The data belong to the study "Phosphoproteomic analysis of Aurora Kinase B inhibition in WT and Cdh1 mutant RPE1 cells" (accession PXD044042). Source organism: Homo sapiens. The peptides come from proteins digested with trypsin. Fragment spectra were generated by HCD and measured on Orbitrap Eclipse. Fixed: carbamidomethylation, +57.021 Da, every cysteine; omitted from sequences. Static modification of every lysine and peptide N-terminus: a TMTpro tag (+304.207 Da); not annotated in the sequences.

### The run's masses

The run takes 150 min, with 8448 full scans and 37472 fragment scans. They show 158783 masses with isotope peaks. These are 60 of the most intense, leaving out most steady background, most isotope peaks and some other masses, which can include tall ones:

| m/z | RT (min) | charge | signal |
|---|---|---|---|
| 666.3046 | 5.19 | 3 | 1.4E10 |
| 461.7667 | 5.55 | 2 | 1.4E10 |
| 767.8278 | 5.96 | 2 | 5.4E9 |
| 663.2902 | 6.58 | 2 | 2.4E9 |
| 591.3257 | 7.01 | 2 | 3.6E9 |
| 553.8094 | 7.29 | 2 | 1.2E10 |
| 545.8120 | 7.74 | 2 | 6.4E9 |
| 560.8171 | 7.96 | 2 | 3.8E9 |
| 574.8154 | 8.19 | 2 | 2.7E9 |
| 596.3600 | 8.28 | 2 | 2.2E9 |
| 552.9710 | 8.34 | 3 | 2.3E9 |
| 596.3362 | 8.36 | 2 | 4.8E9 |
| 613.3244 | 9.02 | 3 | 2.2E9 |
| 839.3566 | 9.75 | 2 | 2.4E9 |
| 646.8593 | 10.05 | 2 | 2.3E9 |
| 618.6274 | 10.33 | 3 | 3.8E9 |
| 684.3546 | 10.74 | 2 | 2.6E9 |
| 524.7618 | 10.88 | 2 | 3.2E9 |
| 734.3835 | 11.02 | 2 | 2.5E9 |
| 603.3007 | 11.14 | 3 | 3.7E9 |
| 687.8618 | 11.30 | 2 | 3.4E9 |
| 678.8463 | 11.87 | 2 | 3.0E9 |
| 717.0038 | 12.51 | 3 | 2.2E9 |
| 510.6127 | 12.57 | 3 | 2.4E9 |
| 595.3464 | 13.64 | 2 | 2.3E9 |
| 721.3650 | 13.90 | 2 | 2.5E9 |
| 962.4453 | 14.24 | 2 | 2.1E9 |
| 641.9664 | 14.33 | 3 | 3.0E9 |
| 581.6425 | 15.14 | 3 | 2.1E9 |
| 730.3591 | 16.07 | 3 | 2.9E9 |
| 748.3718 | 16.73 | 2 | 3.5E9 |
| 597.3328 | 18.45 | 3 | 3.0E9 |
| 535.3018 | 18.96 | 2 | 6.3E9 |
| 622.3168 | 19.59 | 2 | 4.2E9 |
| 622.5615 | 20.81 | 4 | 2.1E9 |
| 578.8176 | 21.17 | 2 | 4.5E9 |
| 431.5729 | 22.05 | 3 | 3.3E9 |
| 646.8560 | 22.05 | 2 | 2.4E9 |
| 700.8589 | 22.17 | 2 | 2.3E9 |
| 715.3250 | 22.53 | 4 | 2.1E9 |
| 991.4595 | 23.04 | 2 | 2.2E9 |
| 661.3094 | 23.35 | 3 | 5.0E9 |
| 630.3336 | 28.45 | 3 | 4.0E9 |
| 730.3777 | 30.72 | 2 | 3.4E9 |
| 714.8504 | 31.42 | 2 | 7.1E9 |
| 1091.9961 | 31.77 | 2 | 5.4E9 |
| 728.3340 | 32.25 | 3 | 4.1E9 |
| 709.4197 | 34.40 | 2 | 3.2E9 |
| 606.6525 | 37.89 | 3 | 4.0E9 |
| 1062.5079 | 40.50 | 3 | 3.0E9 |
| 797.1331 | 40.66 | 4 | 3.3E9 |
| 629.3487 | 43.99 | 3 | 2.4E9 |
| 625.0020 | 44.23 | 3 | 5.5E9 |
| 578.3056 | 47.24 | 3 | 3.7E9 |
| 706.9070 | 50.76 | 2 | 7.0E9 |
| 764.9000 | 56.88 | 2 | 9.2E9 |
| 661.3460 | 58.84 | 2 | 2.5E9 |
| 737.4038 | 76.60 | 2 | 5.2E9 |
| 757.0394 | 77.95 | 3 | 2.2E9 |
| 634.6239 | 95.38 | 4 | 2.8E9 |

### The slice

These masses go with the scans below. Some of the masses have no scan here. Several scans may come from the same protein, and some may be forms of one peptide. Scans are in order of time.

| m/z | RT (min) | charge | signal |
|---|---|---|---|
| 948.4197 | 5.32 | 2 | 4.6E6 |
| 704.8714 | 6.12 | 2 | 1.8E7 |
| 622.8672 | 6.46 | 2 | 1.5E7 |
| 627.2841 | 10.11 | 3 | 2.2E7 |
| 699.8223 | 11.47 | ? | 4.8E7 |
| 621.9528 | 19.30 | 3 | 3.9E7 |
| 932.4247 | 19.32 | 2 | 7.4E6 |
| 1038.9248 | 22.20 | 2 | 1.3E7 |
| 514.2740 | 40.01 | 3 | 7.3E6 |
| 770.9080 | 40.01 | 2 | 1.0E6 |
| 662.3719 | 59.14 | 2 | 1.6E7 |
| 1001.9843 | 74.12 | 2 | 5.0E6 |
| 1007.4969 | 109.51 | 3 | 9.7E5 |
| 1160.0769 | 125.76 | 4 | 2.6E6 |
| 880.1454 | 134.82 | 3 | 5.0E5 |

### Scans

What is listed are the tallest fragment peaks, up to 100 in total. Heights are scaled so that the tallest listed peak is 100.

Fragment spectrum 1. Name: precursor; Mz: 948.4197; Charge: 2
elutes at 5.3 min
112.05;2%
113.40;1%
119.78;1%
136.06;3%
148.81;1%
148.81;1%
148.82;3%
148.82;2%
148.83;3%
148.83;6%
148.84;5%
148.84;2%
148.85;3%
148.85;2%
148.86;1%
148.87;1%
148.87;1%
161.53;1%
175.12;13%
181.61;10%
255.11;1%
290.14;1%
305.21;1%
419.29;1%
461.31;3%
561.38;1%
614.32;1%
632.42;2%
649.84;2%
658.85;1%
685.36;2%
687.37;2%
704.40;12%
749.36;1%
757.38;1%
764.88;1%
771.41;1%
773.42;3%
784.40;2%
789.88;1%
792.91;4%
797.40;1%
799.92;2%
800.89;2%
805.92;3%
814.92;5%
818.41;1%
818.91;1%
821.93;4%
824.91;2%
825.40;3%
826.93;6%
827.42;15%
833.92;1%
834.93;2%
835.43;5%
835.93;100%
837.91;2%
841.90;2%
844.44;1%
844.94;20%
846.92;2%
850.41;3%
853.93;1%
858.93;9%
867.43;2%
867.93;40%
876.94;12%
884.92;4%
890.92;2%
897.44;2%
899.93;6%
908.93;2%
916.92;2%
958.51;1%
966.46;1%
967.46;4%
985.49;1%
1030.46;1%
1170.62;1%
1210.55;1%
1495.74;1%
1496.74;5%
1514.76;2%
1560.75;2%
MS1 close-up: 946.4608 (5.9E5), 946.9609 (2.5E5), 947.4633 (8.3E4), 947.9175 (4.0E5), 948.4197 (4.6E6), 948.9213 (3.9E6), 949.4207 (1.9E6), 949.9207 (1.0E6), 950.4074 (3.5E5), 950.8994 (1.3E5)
Annotation: {"y1": 175.12, "b3": 704.40, "b4-H3PO4": 773.42, "b1": 461.31, "b3-NH3": 687.37, "y6-CH4SO": 685.36, "y5-CH4SO": 614.32, "a2": 561.38, "y6": 749.36, "y2": 290.14, "tag ion": 305.21}
First choice: RQDS(ph)M(ox)EALQM(ox)DR
How sure: 90%

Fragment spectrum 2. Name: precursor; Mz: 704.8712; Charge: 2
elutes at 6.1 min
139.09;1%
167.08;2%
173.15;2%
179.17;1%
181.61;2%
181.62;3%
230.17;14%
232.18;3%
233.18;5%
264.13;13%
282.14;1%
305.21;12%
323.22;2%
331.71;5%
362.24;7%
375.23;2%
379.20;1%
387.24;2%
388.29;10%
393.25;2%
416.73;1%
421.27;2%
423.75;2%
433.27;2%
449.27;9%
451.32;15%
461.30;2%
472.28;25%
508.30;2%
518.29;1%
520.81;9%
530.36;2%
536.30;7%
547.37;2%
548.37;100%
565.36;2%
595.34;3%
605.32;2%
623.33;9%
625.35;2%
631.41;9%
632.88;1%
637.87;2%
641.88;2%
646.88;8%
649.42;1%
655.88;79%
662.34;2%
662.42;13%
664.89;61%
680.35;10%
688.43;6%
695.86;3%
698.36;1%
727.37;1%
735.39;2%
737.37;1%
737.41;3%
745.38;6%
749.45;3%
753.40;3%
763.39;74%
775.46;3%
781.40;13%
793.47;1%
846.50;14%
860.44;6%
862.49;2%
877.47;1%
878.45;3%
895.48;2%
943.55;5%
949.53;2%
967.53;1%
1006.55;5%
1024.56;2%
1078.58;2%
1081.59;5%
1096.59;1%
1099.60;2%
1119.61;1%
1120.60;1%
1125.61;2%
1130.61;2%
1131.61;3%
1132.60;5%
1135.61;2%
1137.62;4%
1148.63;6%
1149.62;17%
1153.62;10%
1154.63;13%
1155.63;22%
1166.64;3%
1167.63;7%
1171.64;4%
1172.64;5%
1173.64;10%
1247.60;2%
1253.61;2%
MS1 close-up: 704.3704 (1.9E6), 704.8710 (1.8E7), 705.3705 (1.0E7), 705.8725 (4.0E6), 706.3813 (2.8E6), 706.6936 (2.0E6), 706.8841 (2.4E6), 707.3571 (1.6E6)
Annotation: {"y2": 548.37, "precursor-H3PO4²⁺": 655.88, "b6-H3PO4": 763.39, "y1": 451.32, "tag ion": 305.21, "b5": 680.35, "b4": 623.33, "y3-H3PO4": 631.41, "b2": 449.27, "b1": 362.24, "b3": 536.30, "b7-H3PO4": 860.44, "y4-H3PO4": 688.43, "precursor-H2O²⁺": 695.86, "y5-H3PO4": 775.46, "a4": 595.34, "y6-H3PO4": 862.49, "y7-H3PO4": 949.53, "b4-H2O": 605.32, "a3": 508.30, "a2": 421.27, "b5-H2O": 662.34, "y2-H2O": 530.36, "b3-H2O": 518.29}
First choice: GSSSGT(ph)PK
How sure: 99%

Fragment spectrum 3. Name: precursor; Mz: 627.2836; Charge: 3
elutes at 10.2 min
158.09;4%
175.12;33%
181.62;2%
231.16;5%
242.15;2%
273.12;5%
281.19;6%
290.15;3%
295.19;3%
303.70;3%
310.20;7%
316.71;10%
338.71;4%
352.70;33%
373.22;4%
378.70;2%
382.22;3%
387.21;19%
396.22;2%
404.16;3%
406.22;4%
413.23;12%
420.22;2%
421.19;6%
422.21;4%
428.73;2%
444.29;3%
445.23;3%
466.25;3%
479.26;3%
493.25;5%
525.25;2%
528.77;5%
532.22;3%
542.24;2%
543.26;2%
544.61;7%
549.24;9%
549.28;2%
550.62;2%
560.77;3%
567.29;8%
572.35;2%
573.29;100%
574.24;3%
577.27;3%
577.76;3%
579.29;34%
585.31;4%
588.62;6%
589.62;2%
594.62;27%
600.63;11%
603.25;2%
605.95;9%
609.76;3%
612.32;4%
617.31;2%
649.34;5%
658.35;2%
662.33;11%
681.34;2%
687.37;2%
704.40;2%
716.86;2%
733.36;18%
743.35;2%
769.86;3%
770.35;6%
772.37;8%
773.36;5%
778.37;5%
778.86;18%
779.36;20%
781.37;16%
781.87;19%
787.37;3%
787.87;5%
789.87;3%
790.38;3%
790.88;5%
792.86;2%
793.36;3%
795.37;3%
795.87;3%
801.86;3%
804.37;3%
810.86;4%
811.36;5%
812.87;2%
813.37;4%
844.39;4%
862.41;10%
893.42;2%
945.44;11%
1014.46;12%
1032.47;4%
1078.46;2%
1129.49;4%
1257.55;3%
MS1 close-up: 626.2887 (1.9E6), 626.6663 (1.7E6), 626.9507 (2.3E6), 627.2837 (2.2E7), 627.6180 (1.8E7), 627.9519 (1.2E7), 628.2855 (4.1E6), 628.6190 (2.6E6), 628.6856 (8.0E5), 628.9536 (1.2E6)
Relative to scan 1, this peptide measures about 16.00 Da lighter. Recurring here: that scan's b3, y1 and y2. Shifted by that mass: that scan's y6 to 733.36.
Annotation: {"b3²⁺": 352.70, "y1": 175.12, "precursor-H3PO4³⁺": 594.62, "b4-H3PO4²⁺": 387.21, "y6": 733.36, "y5": 662.33, "y8-CH4SO": 945.44, "y7": 862.41, "precursor-CH4SO³⁺": 605.95, "y4": 549.24, "y3": 421.19, "b1²⁺": 231.16, "y2-NH3": 273.12, "y7-H2O": 844.39, "y1-NH3": 158.09, "b11-H3PO4²⁺": 804.37, "y4-NH3": 532.22, "y3-NH3": 404.16, "b7-H3PO4²⁺": 560.77, "y2": 290.15, "b2²⁺": 295.19, "b6²⁺": 574.24, "b7²⁺": 609.76, "b9-H3PO4²⁺": 681.34, "b8-H3PO4²⁺": 617.31, "b6-H3PO4²⁺": 525.25, "b3": 704.40, "y9-H3PO4": 1078.46, "b3-NH3": 687.37, "b2-NH3": 572.35}
First choice: RQDS(ph)M(ox)EALQMDR
How sure: 99%

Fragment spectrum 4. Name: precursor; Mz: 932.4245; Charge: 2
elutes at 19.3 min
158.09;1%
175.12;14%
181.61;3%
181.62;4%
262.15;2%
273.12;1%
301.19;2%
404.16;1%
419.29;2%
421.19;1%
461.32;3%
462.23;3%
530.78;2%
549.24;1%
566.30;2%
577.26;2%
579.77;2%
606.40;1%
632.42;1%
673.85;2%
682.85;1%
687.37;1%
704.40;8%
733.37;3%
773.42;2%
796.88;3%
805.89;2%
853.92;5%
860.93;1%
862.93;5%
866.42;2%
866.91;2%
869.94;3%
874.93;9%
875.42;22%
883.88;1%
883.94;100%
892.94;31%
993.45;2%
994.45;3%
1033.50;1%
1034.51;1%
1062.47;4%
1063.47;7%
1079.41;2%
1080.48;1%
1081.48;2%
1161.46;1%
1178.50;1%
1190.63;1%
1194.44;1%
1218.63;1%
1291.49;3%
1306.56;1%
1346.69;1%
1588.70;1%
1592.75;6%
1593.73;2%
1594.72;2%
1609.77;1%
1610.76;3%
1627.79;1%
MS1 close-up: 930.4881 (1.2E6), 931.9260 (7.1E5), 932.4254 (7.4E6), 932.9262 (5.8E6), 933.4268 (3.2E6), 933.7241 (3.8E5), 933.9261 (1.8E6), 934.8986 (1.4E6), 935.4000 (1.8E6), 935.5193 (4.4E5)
Relative to scan 3, the neutral mass is about 15.99 Da lighter. The peaks in common include that scan's b3, y1, y3, y4 and y6.
Annotation: {"y1": 175.12, "b3": 704.40, "y9-H3PO4": 1062.47, "y6": 733.37, "b1": 461.32, "b4-H3PO4": 773.42, "y8": 993.45, "b6-H3PO4 isotope": 1034.51, "y2-NH3": 273.12, "b6-H3PO4": 1033.50, "y3": 421.19, "b3-NH3": 687.37, "y1-NH3": 158.09, "y4": 549.24, "y3-NH3": 404.16}
First choice: RQDS(ph)MEALQMDR
How sure: 90%

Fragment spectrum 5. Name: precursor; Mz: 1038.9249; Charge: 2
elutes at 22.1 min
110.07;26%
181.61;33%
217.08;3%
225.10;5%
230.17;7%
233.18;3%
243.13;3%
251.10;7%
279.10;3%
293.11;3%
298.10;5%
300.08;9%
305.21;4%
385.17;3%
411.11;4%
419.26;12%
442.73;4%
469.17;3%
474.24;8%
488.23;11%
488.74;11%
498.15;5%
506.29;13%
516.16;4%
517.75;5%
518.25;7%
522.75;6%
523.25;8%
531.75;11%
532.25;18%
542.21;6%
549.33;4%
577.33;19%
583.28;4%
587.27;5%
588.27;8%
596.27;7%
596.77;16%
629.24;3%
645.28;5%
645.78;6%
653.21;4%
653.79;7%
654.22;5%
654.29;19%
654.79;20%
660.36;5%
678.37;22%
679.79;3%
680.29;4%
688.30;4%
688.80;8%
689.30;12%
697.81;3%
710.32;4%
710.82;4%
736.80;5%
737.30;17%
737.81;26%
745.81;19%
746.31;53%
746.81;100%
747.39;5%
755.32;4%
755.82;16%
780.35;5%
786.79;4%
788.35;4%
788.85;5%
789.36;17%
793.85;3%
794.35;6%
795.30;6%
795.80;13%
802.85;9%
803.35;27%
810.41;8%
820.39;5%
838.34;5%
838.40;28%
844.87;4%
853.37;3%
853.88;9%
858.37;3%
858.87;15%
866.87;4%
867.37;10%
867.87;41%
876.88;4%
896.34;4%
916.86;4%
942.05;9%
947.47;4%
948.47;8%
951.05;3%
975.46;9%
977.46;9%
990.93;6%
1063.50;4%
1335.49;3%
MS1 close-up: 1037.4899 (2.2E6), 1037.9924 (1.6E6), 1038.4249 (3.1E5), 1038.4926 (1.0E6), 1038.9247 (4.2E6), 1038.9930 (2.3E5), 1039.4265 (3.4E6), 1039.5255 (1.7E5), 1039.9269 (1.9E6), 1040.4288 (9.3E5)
Annotation: {"b5": 838.40, "immonium H": 110.07, "b4": 678.37, "b11-H3PO4²⁺": 745.81, "b3": 577.33, "b2": 506.29, "b1": 419.26, "b7²⁺": 531.75, "b6": 975.46, "a5": 810.41, "b9²⁺": 653.79, "b8²⁺": 596.27, "b7-H2O²⁺": 522.75, "b4-H2O": 660.36, "b8-H2O²⁺": 587.27, "b5-H2O": 820.39, "a3": 549.33, "b13-H3PO4²⁺": 866.87, "tag ion": 305.21, "a6": 947.47, "b10-H3PO4²⁺": 688.30, "int(HSED)": 469.17}
First choice: NSATCHSEDS(ph)DLEID
How sure: 95%

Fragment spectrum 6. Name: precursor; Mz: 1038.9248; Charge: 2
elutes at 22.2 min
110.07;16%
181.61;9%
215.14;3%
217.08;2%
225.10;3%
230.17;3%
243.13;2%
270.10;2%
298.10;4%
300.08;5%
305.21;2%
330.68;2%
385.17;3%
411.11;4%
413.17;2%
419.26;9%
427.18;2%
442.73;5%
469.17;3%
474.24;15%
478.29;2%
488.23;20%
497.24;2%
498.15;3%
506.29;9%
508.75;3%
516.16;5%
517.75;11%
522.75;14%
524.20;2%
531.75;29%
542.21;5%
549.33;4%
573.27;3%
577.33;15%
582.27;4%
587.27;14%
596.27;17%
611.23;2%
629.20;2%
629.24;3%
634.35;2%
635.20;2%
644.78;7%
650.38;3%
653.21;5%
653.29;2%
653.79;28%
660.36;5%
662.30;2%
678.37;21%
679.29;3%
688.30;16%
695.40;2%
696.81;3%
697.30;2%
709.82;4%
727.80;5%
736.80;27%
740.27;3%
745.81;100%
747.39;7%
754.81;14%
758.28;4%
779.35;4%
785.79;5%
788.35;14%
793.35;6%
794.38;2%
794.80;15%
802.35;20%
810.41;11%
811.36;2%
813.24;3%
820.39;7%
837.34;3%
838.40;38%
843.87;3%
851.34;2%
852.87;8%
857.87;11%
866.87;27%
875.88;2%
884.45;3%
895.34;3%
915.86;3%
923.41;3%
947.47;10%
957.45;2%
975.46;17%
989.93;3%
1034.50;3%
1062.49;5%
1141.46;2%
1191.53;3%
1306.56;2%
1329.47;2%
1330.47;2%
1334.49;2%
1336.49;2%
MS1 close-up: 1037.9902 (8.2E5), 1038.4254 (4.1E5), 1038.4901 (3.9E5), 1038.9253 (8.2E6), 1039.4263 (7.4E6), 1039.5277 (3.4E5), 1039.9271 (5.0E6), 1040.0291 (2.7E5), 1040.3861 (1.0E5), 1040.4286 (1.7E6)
The same precursor as scan 5 and at about the same time. Shared peaks include scan 5's b2, b3, b4, b5, b6, b7²⁺, b8²⁺ and b9²⁺.
Annotation: {"b11-H3PO4²⁺": 745.81, "b5": 838.40, "b7²⁺": 531.75, "b9²⁺": 653.79, "b13-H3PO4²⁺": 866.87, "b4": 678.37, "b12-H3PO4²⁺": 802.35, "b8²⁺": 596.27, "b6": 975.46, "immonium H": 110.07, "b10-H3PO4²⁺": 688.30, "b3": 577.33, "b11²⁺": 794.80, "b8-H2O²⁺": 587.27, "b7-H2O²⁺": 522.75, "a5": 810.41, "a6": 947.47, "b2": 506.29, "b1": 419.26, "b9-H2O²⁺": 644.78, "b5-H2O": 820.39, "b7": 1062.49, "b4-H2O": 660.36, "b11-H2O²⁺": 785.79, "a3": 549.33, "int(CH)": 298.10, "int(HS)": 225.10, "a4": 650.38, "precursor-H3PO4²⁺": 989.93, "int(LE-CO)": 215.14, "int(HSED)": 469.17, "b13²⁺": 915.86, "b14-H3PO4²⁺": 923.41, "b8": 1191.53, "a7": 1034.50, "int(LE)": 243.13, "b12²⁺": 851.34, "b9": 1306.56, "tag ion": 305.21, "a2": 478.29, "b6-H2O": 957.45, "int(SE)": 217.08, "int(CH-CO)": 270.10, "y10-H3PO4": 1141.46}
First choice: NSATCHSEDS(ph)DLEID
How sure: 99%

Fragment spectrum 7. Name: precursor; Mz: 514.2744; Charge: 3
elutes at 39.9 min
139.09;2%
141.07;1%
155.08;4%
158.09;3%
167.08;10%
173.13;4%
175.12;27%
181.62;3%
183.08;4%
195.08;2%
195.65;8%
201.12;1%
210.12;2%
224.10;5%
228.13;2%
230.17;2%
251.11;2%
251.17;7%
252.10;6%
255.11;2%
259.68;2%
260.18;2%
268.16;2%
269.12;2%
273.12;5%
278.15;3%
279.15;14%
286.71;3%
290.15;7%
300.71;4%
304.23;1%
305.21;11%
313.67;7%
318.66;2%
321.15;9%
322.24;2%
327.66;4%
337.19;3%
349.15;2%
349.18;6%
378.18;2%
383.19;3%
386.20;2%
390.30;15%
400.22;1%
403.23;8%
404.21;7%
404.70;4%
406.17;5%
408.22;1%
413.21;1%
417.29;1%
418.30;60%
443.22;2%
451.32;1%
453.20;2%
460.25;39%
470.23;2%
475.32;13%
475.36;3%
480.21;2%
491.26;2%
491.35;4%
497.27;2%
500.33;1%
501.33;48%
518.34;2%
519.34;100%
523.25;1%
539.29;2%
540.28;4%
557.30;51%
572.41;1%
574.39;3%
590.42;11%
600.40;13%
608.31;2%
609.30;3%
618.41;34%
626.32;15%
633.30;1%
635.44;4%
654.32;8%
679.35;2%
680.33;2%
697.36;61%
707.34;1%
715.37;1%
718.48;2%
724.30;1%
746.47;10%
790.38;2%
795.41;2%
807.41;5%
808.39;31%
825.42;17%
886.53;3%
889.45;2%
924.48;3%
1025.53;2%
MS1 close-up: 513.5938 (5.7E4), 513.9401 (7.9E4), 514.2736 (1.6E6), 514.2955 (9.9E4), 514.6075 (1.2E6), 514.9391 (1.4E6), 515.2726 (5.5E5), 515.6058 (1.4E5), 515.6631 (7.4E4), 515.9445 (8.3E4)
Annotation: {"b2": 519.34, "y7-H3PO4": 697.36, "b1": 418.30, "y5": 557.30, "b2-H2O": 501.33, "y4": 460.25, "b3": 618.41, "y1": 175.12, "y8-H3PO4": 825.42, "a1": 390.30, "y6-H3PO4": 626.32, "y5²⁺": 279.15, "b3-H2O": 600.40, "tag ion": 305.21, "a3": 590.42, "b4": 746.47, "y3": 403.23, "y2": 290.15, "y6-H3PO4²⁺": 313.67, "y7-H3PO4²⁺": 349.18, "y2-NH3": 273.12, "int(TV-CO)": 173.13, "y5-NH3": 540.28, "int(PG)": 155.08, "a2": 491.35, "int(PGLD)": 383.19, "b6-H3PO4": 886.53, "y1-NH3": 158.09, "y9-H3PO4": 924.48, "int(VQ)": 228.13, "y5-H2O": 539.29, "y3-NH3": 386.20, "int(PGL)": 268.16, "y4-NH3": 443.22, "a4": 718.48, "y8-H2O²⁺": 453.20, "y10-H3PO4": 1025.53, "int(TVQA)": 400.22, "int(TV)": 201.12, "y8-H3PO4²⁺": 413.21, "y6": 724.30}
First choice: ITVQAS(ph)PGLDR
How sure: 99%

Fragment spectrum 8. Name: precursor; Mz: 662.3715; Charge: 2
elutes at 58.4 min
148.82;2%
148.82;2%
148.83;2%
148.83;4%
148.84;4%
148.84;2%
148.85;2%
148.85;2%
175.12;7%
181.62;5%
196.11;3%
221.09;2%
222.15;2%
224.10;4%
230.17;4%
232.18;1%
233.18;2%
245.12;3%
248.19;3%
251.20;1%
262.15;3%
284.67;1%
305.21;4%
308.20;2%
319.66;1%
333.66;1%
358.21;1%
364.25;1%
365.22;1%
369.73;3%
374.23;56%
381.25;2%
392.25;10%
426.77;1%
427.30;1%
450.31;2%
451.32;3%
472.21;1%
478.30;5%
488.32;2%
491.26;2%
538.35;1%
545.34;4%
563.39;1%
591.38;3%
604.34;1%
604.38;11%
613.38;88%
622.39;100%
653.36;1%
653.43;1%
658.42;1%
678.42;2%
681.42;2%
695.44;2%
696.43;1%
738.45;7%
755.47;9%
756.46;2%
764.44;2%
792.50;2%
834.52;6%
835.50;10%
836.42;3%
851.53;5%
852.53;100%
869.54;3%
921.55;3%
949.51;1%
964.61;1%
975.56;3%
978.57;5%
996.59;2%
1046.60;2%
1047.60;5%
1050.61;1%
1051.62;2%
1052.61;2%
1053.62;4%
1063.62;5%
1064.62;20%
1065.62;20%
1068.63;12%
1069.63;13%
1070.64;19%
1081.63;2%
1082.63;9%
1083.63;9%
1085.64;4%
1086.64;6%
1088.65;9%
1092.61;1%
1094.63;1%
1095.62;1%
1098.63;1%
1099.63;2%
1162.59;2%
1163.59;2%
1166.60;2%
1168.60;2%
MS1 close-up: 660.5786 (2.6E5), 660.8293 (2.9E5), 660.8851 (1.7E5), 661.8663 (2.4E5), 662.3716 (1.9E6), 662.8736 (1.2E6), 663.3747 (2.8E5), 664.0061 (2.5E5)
Annotation: {"y8": 852.53, "precursor-H3PO4²⁺": 613.38, "y8-NH3": 835.50, "y7": 755.47, "y1": 175.12, "b5-H3PO4": 738.45, "y8-H2O": 834.52, "b6-H3PO4": 851.53, "int(PPLGL)": 478.30, "y5": 545.34, "tag ion": 305.21, "int(PPLGLI)": 591.38, "b5": 836.42, "y2-NH3": 245.12, "y2": 262.15, "y7-NH3²⁺": 369.73, "int(PLGL)": 381.25, "int(PPL)": 308.20, "b4-H3PO4": 681.42, "y4": 488.32, "y6": 658.42, "b1": 472.21, "int(PPLG)": 365.22, "y3-NH3": 358.21, "precursor-H2O²⁺": 653.36, "b6": 949.51, "b7-H3PO4": 964.61, "y8²⁺": 426.77}
First choice: S(ph)PPLGLISR
How sure: 99%

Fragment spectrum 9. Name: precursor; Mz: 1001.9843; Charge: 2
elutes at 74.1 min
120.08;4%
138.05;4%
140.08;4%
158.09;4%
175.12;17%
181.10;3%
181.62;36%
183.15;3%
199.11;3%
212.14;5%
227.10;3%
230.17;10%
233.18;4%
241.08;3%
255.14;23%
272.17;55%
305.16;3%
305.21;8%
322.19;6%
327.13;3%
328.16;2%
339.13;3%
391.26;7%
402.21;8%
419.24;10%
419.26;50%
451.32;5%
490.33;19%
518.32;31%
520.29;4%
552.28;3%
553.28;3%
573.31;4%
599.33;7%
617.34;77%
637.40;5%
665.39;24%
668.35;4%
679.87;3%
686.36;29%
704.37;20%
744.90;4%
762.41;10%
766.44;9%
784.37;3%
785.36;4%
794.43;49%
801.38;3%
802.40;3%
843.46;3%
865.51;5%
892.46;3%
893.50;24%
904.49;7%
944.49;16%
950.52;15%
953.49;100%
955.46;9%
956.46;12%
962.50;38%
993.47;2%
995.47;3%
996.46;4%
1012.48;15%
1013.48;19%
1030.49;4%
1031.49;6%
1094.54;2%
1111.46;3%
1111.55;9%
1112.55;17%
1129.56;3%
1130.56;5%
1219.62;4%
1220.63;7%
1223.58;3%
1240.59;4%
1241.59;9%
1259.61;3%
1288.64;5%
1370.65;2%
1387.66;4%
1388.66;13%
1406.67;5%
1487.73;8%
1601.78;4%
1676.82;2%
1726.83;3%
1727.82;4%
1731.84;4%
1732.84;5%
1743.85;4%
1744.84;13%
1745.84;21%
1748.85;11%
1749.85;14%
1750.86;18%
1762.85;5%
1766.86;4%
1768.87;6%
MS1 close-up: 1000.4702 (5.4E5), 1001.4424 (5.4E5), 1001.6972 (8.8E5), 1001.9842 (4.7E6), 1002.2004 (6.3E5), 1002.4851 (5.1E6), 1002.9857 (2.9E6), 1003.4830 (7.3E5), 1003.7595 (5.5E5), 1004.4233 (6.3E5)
Annotation: {"y5": 617.34, "y2": 272.17, "b1": 419.26, "b4": 794.43, "b2": 518.32, "y6-H3PO4": 686.36, "b3": 665.39, "b5": 893.50, "y2-NH3": 255.14, "a2": 490.33, "y1": 175.12, "b6": 950.52, "y10-H3PO4": 1012.48, "y3": 419.24, "y9-H3PO4": 955.46, "y11-H3PO4": 1111.55, "a4": 766.44, "y3-NH3": 402.21, "tag ion": 305.21, "y5-H2O": 599.33, "a1": 391.26, "a3": 637.40, "b10-H3PO4": 1288.64, "a5": 865.51, "y12-H3PO4": 1240.59, "y1-NH3": 158.09, "y13-H3PO4": 1387.66, "immonium F": 120.08, "y4": 520.29, "b9": 1219.62, "int(PT-H2O)": 181.10, "int(GPGD)": 327.13, "int(PT)": 199.11, "y7-H3PO4": 801.38, "precursor-NH3²⁺": 993.47}
First choice: NVFEVGPGDS(ph)PTFPR
How sure: 99%

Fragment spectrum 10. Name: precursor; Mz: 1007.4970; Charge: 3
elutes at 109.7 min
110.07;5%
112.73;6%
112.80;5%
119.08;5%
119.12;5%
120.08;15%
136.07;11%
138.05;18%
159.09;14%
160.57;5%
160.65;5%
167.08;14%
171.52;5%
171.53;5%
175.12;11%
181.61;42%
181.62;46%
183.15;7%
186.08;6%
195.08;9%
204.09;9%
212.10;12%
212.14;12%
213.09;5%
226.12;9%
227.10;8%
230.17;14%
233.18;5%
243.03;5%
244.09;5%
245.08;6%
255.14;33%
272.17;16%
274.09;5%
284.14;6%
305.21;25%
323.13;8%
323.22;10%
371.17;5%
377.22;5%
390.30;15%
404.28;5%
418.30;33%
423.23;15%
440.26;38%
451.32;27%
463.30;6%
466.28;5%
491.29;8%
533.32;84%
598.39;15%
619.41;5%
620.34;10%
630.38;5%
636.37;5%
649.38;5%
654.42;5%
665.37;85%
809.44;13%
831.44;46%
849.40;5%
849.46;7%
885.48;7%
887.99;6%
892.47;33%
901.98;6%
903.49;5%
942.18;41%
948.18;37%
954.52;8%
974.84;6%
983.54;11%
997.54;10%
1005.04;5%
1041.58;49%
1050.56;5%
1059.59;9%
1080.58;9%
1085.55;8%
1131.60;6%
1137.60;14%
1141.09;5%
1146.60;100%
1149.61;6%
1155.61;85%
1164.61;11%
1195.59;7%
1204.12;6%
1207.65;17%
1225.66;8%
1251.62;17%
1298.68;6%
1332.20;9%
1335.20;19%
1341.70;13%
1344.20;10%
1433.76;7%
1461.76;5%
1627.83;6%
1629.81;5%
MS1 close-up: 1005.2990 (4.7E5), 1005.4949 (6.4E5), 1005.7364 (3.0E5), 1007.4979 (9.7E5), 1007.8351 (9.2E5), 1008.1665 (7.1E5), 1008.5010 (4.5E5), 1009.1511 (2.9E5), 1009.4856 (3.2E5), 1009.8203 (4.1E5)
Annotation: {"y6": 665.37, "b2": 533.32, "y10-H3PO4": 1041.58, "y8-H3PO4": 831.44, "y4": 440.26, "y2-NH3": 255.14, "b1": 418.30, "b14-H3PO4²⁺": 892.47, "tag ion": 305.21, "y2": 272.17, "y4-NH3": 423.23, "a1": 390.30, "immonium F": 120.08, "immonium W": 159.09, "b12²⁺": 809.44, "y1": 175.12, "b16-H3PO4²⁺": 997.54, "int(AGP)": 226.12, "y22-H3PO4²⁺": 1195.59, "b5-H2O": 885.48, "precursor-H3PO4³⁺": 974.84, "b7": 1149.61, "b5": 903.49, "int(PWS)": 371.17, "b3": 630.38, "b6": 1050.56, "b11": 1461.76}
First choice: IDPWSFVSAGPRPS(ph)PLPS(ph)PQPAPR
How sure: 95%
Next best: IDPWSFVS(ph)AGPRPSPLPS(ph)PQPAPR (prob. 5%)

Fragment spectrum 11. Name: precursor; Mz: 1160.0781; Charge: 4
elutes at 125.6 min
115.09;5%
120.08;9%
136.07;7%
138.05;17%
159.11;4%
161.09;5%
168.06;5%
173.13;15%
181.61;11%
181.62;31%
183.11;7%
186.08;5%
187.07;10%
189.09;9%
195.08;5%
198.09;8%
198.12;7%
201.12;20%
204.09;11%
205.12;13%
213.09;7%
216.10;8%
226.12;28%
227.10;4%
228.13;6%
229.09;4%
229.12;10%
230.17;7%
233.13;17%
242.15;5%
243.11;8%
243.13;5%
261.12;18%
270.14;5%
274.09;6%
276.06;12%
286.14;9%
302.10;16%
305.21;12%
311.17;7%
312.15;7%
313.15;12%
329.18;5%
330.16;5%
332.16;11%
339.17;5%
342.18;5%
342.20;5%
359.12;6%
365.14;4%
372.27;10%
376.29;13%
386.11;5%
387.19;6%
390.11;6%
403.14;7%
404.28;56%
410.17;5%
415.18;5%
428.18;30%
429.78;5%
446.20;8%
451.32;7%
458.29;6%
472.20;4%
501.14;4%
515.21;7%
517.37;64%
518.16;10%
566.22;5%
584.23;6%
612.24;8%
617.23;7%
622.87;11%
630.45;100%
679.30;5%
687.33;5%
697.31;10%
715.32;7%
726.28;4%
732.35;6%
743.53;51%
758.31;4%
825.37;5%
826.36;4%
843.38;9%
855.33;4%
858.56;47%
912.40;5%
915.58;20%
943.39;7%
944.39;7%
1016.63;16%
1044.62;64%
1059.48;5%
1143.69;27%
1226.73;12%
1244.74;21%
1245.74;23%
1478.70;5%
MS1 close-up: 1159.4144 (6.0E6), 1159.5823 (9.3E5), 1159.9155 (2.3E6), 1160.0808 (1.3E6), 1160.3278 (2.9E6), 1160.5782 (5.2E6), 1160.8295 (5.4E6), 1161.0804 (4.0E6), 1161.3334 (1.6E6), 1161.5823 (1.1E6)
Annotation: {"b3": 630.45, "b7": 1044.62, "b2": 517.37, "b1": 404.28, "b4": 743.53, "b5": 858.56, "int(PQSD)": 428.18, "int(PQ)": 226.12, "b8": 1143.69, "b9 isotope": 1245.74, "b9": 1244.74, "int(VT)": 201.12, "b6": 915.58, "int(PY)": 261.12, "int(PY-CO)": 233.13, "a7": 1016.63, "int(DGE)": 302.10, "int(VT-CO)": 173.13, "y2": 205.12, "a1": 376.29, "int(PQS)": 313.15, "int(DC)": 276.06, "tag ion": 305.21, "b9-H2O": 1226.73, "int(PYA)": 332.16, "int(LD)": 229.12, "int(DCNQ)": 518.16, "int(GE)": 187.07, "int(TS)": 189.09, "int(LDG)": 286.14, "int(PYAN)": 446.20, "int(NT)": 216.10, "int(NT-H2O)": 198.09, "int(NQ)": 243.11, "immonium Y": 136.07, "int(PQSDS)": 515.21, "int(SLQ-H2O)": 311.17, "int(PQ-CO)": 198.12, "int(VT-H2O)": 183.11, "int(CNQ)": 403.14, "int(EVT-H2O)": 312.15, "int(DCN)": 390.11, "int(QV)": 228.13, "int(GEVT)": 387.19, "int(TS-CO)": 161.09, "int(EVT)": 330.16, "int(LLD)": 342.20, "int(SLQ)": 329.18, "int(QL)": 242.15, "int(LE)": 243.13, "int(NQV)": 342.18, "int(LDGE)": 415.18, "int(NN)": 229.09}
First choice: VLLLDGEVTPYANTNNNAVDCNQVQLPQSDSSLQSLETSV
How sure: 90%

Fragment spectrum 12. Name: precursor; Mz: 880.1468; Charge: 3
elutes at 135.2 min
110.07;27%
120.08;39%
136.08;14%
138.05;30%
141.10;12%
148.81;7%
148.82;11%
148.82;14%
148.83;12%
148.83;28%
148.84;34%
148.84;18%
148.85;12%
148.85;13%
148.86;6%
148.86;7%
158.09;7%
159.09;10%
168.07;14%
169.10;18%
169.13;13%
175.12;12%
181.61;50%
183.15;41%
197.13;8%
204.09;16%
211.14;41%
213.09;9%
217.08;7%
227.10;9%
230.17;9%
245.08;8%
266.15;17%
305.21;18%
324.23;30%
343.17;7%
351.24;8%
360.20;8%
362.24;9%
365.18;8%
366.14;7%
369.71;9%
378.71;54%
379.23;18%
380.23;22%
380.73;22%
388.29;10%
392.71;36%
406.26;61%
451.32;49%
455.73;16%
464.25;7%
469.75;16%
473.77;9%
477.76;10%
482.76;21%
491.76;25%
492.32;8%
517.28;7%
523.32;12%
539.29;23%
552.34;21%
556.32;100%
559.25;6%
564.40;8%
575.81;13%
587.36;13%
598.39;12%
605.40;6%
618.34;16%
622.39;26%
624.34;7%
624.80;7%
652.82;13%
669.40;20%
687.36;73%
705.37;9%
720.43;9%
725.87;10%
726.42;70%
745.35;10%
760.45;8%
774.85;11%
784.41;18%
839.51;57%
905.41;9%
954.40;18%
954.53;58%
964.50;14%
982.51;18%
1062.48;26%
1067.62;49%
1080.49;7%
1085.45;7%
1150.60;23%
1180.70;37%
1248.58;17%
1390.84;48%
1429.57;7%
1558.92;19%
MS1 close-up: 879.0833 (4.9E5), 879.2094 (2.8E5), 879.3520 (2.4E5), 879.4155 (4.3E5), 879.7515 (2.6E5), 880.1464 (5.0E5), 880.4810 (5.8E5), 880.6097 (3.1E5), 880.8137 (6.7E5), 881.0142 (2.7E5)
Annotation: {"y5": 556.32, "b4-H3PO4": 687.36, "y7": 726.42, "b1": 406.26, "y9": 954.53, "y8": 839.51, "y10": 1067.62, "y13": 1390.84, "y11": 1180.70, "int(PLL)": 324.23, "b7-H2O": 1062.48, "y5-NH3": 539.29, "b9-H3PO4": 1150.60, "int(PLLLD)": 552.34, "y6": 669.40, "y15": 1558.92, "b5-H3PO4": 784.41, "b7-H3PO4": 982.51, "tag ion": 305.21, "int(PAPL)": 379.23, "int(PAP)": 266.15, "b9": 1248.58, "b3": 618.34, "y1": 175.12, "y3": 360.20, "int(PAPLL)": 492.32, "y1-NH3": 158.09, "int(PPTPA)": 464.25, "y3-NH3": 343.17, "b7": 1080.49, "int(PAPLLL)": 605.40}
First choice: TPDS(ph)PPTPAPLLLDLGIPVGQR
How sure: 98%

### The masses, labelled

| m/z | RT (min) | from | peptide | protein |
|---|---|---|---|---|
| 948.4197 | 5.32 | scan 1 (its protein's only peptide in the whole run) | RQDS(ph)M(ox)EALQM(ox)DR | TRAF3IP1 (rests on one peptide) |
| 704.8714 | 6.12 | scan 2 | GSSSGT(ph)PK | MAP3K11 |
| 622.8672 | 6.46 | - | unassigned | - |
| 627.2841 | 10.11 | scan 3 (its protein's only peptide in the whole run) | RQDS(ph)M(ox)EALQMDR | TRAF3IP1 (rests on one peptide) |
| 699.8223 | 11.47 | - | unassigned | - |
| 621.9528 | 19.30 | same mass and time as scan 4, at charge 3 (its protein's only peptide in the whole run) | RQDS(ph)MEALQMDR | TRAF3IP1 (rests on one peptide) |
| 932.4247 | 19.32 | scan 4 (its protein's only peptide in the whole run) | RQDS(ph)MEALQMDR | TRAF3IP1 (rests on one peptide) |
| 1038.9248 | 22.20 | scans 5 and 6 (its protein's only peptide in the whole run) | NSATCHSEDS(ph)DLEID | PDCL (rests on one peptide) |
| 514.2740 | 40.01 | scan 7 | ITVQAS(ph)PGLDR | MAP3K11 |
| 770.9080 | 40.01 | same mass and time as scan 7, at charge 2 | ITVQAS(ph)PGLDR | MAP3K11 |
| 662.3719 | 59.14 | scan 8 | S(ph)PPLGLISR | MAP3K11 |
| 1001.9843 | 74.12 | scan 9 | NVFEVGPGDS(ph)PTFPR | MAP3K11 |
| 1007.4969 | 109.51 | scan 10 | IDPWSFVSAGPRPS(ph)PLPS(ph)PQPAPR (site uncertain) | MAP3K11 |
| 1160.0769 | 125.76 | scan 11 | VLLLDGEVTPYANTNNNAVDCNQVQLPQSDSSLQSLETSV | ATP2B4 |
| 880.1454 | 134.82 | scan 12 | TPDS(ph)PPTPAPLLLDLGIPVGQR | MAP3K11 |

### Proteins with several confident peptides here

- Scans 2, 7, 8, 9, 10 and 12: 6 peptides of Mitogen-activated protein kinase kinase kinase 11 (MAP3K11, Q16584). These scans cover residues 502-512, 515-529, 632-639, 702-723, 758-766 and 776-799 of its 847 residues.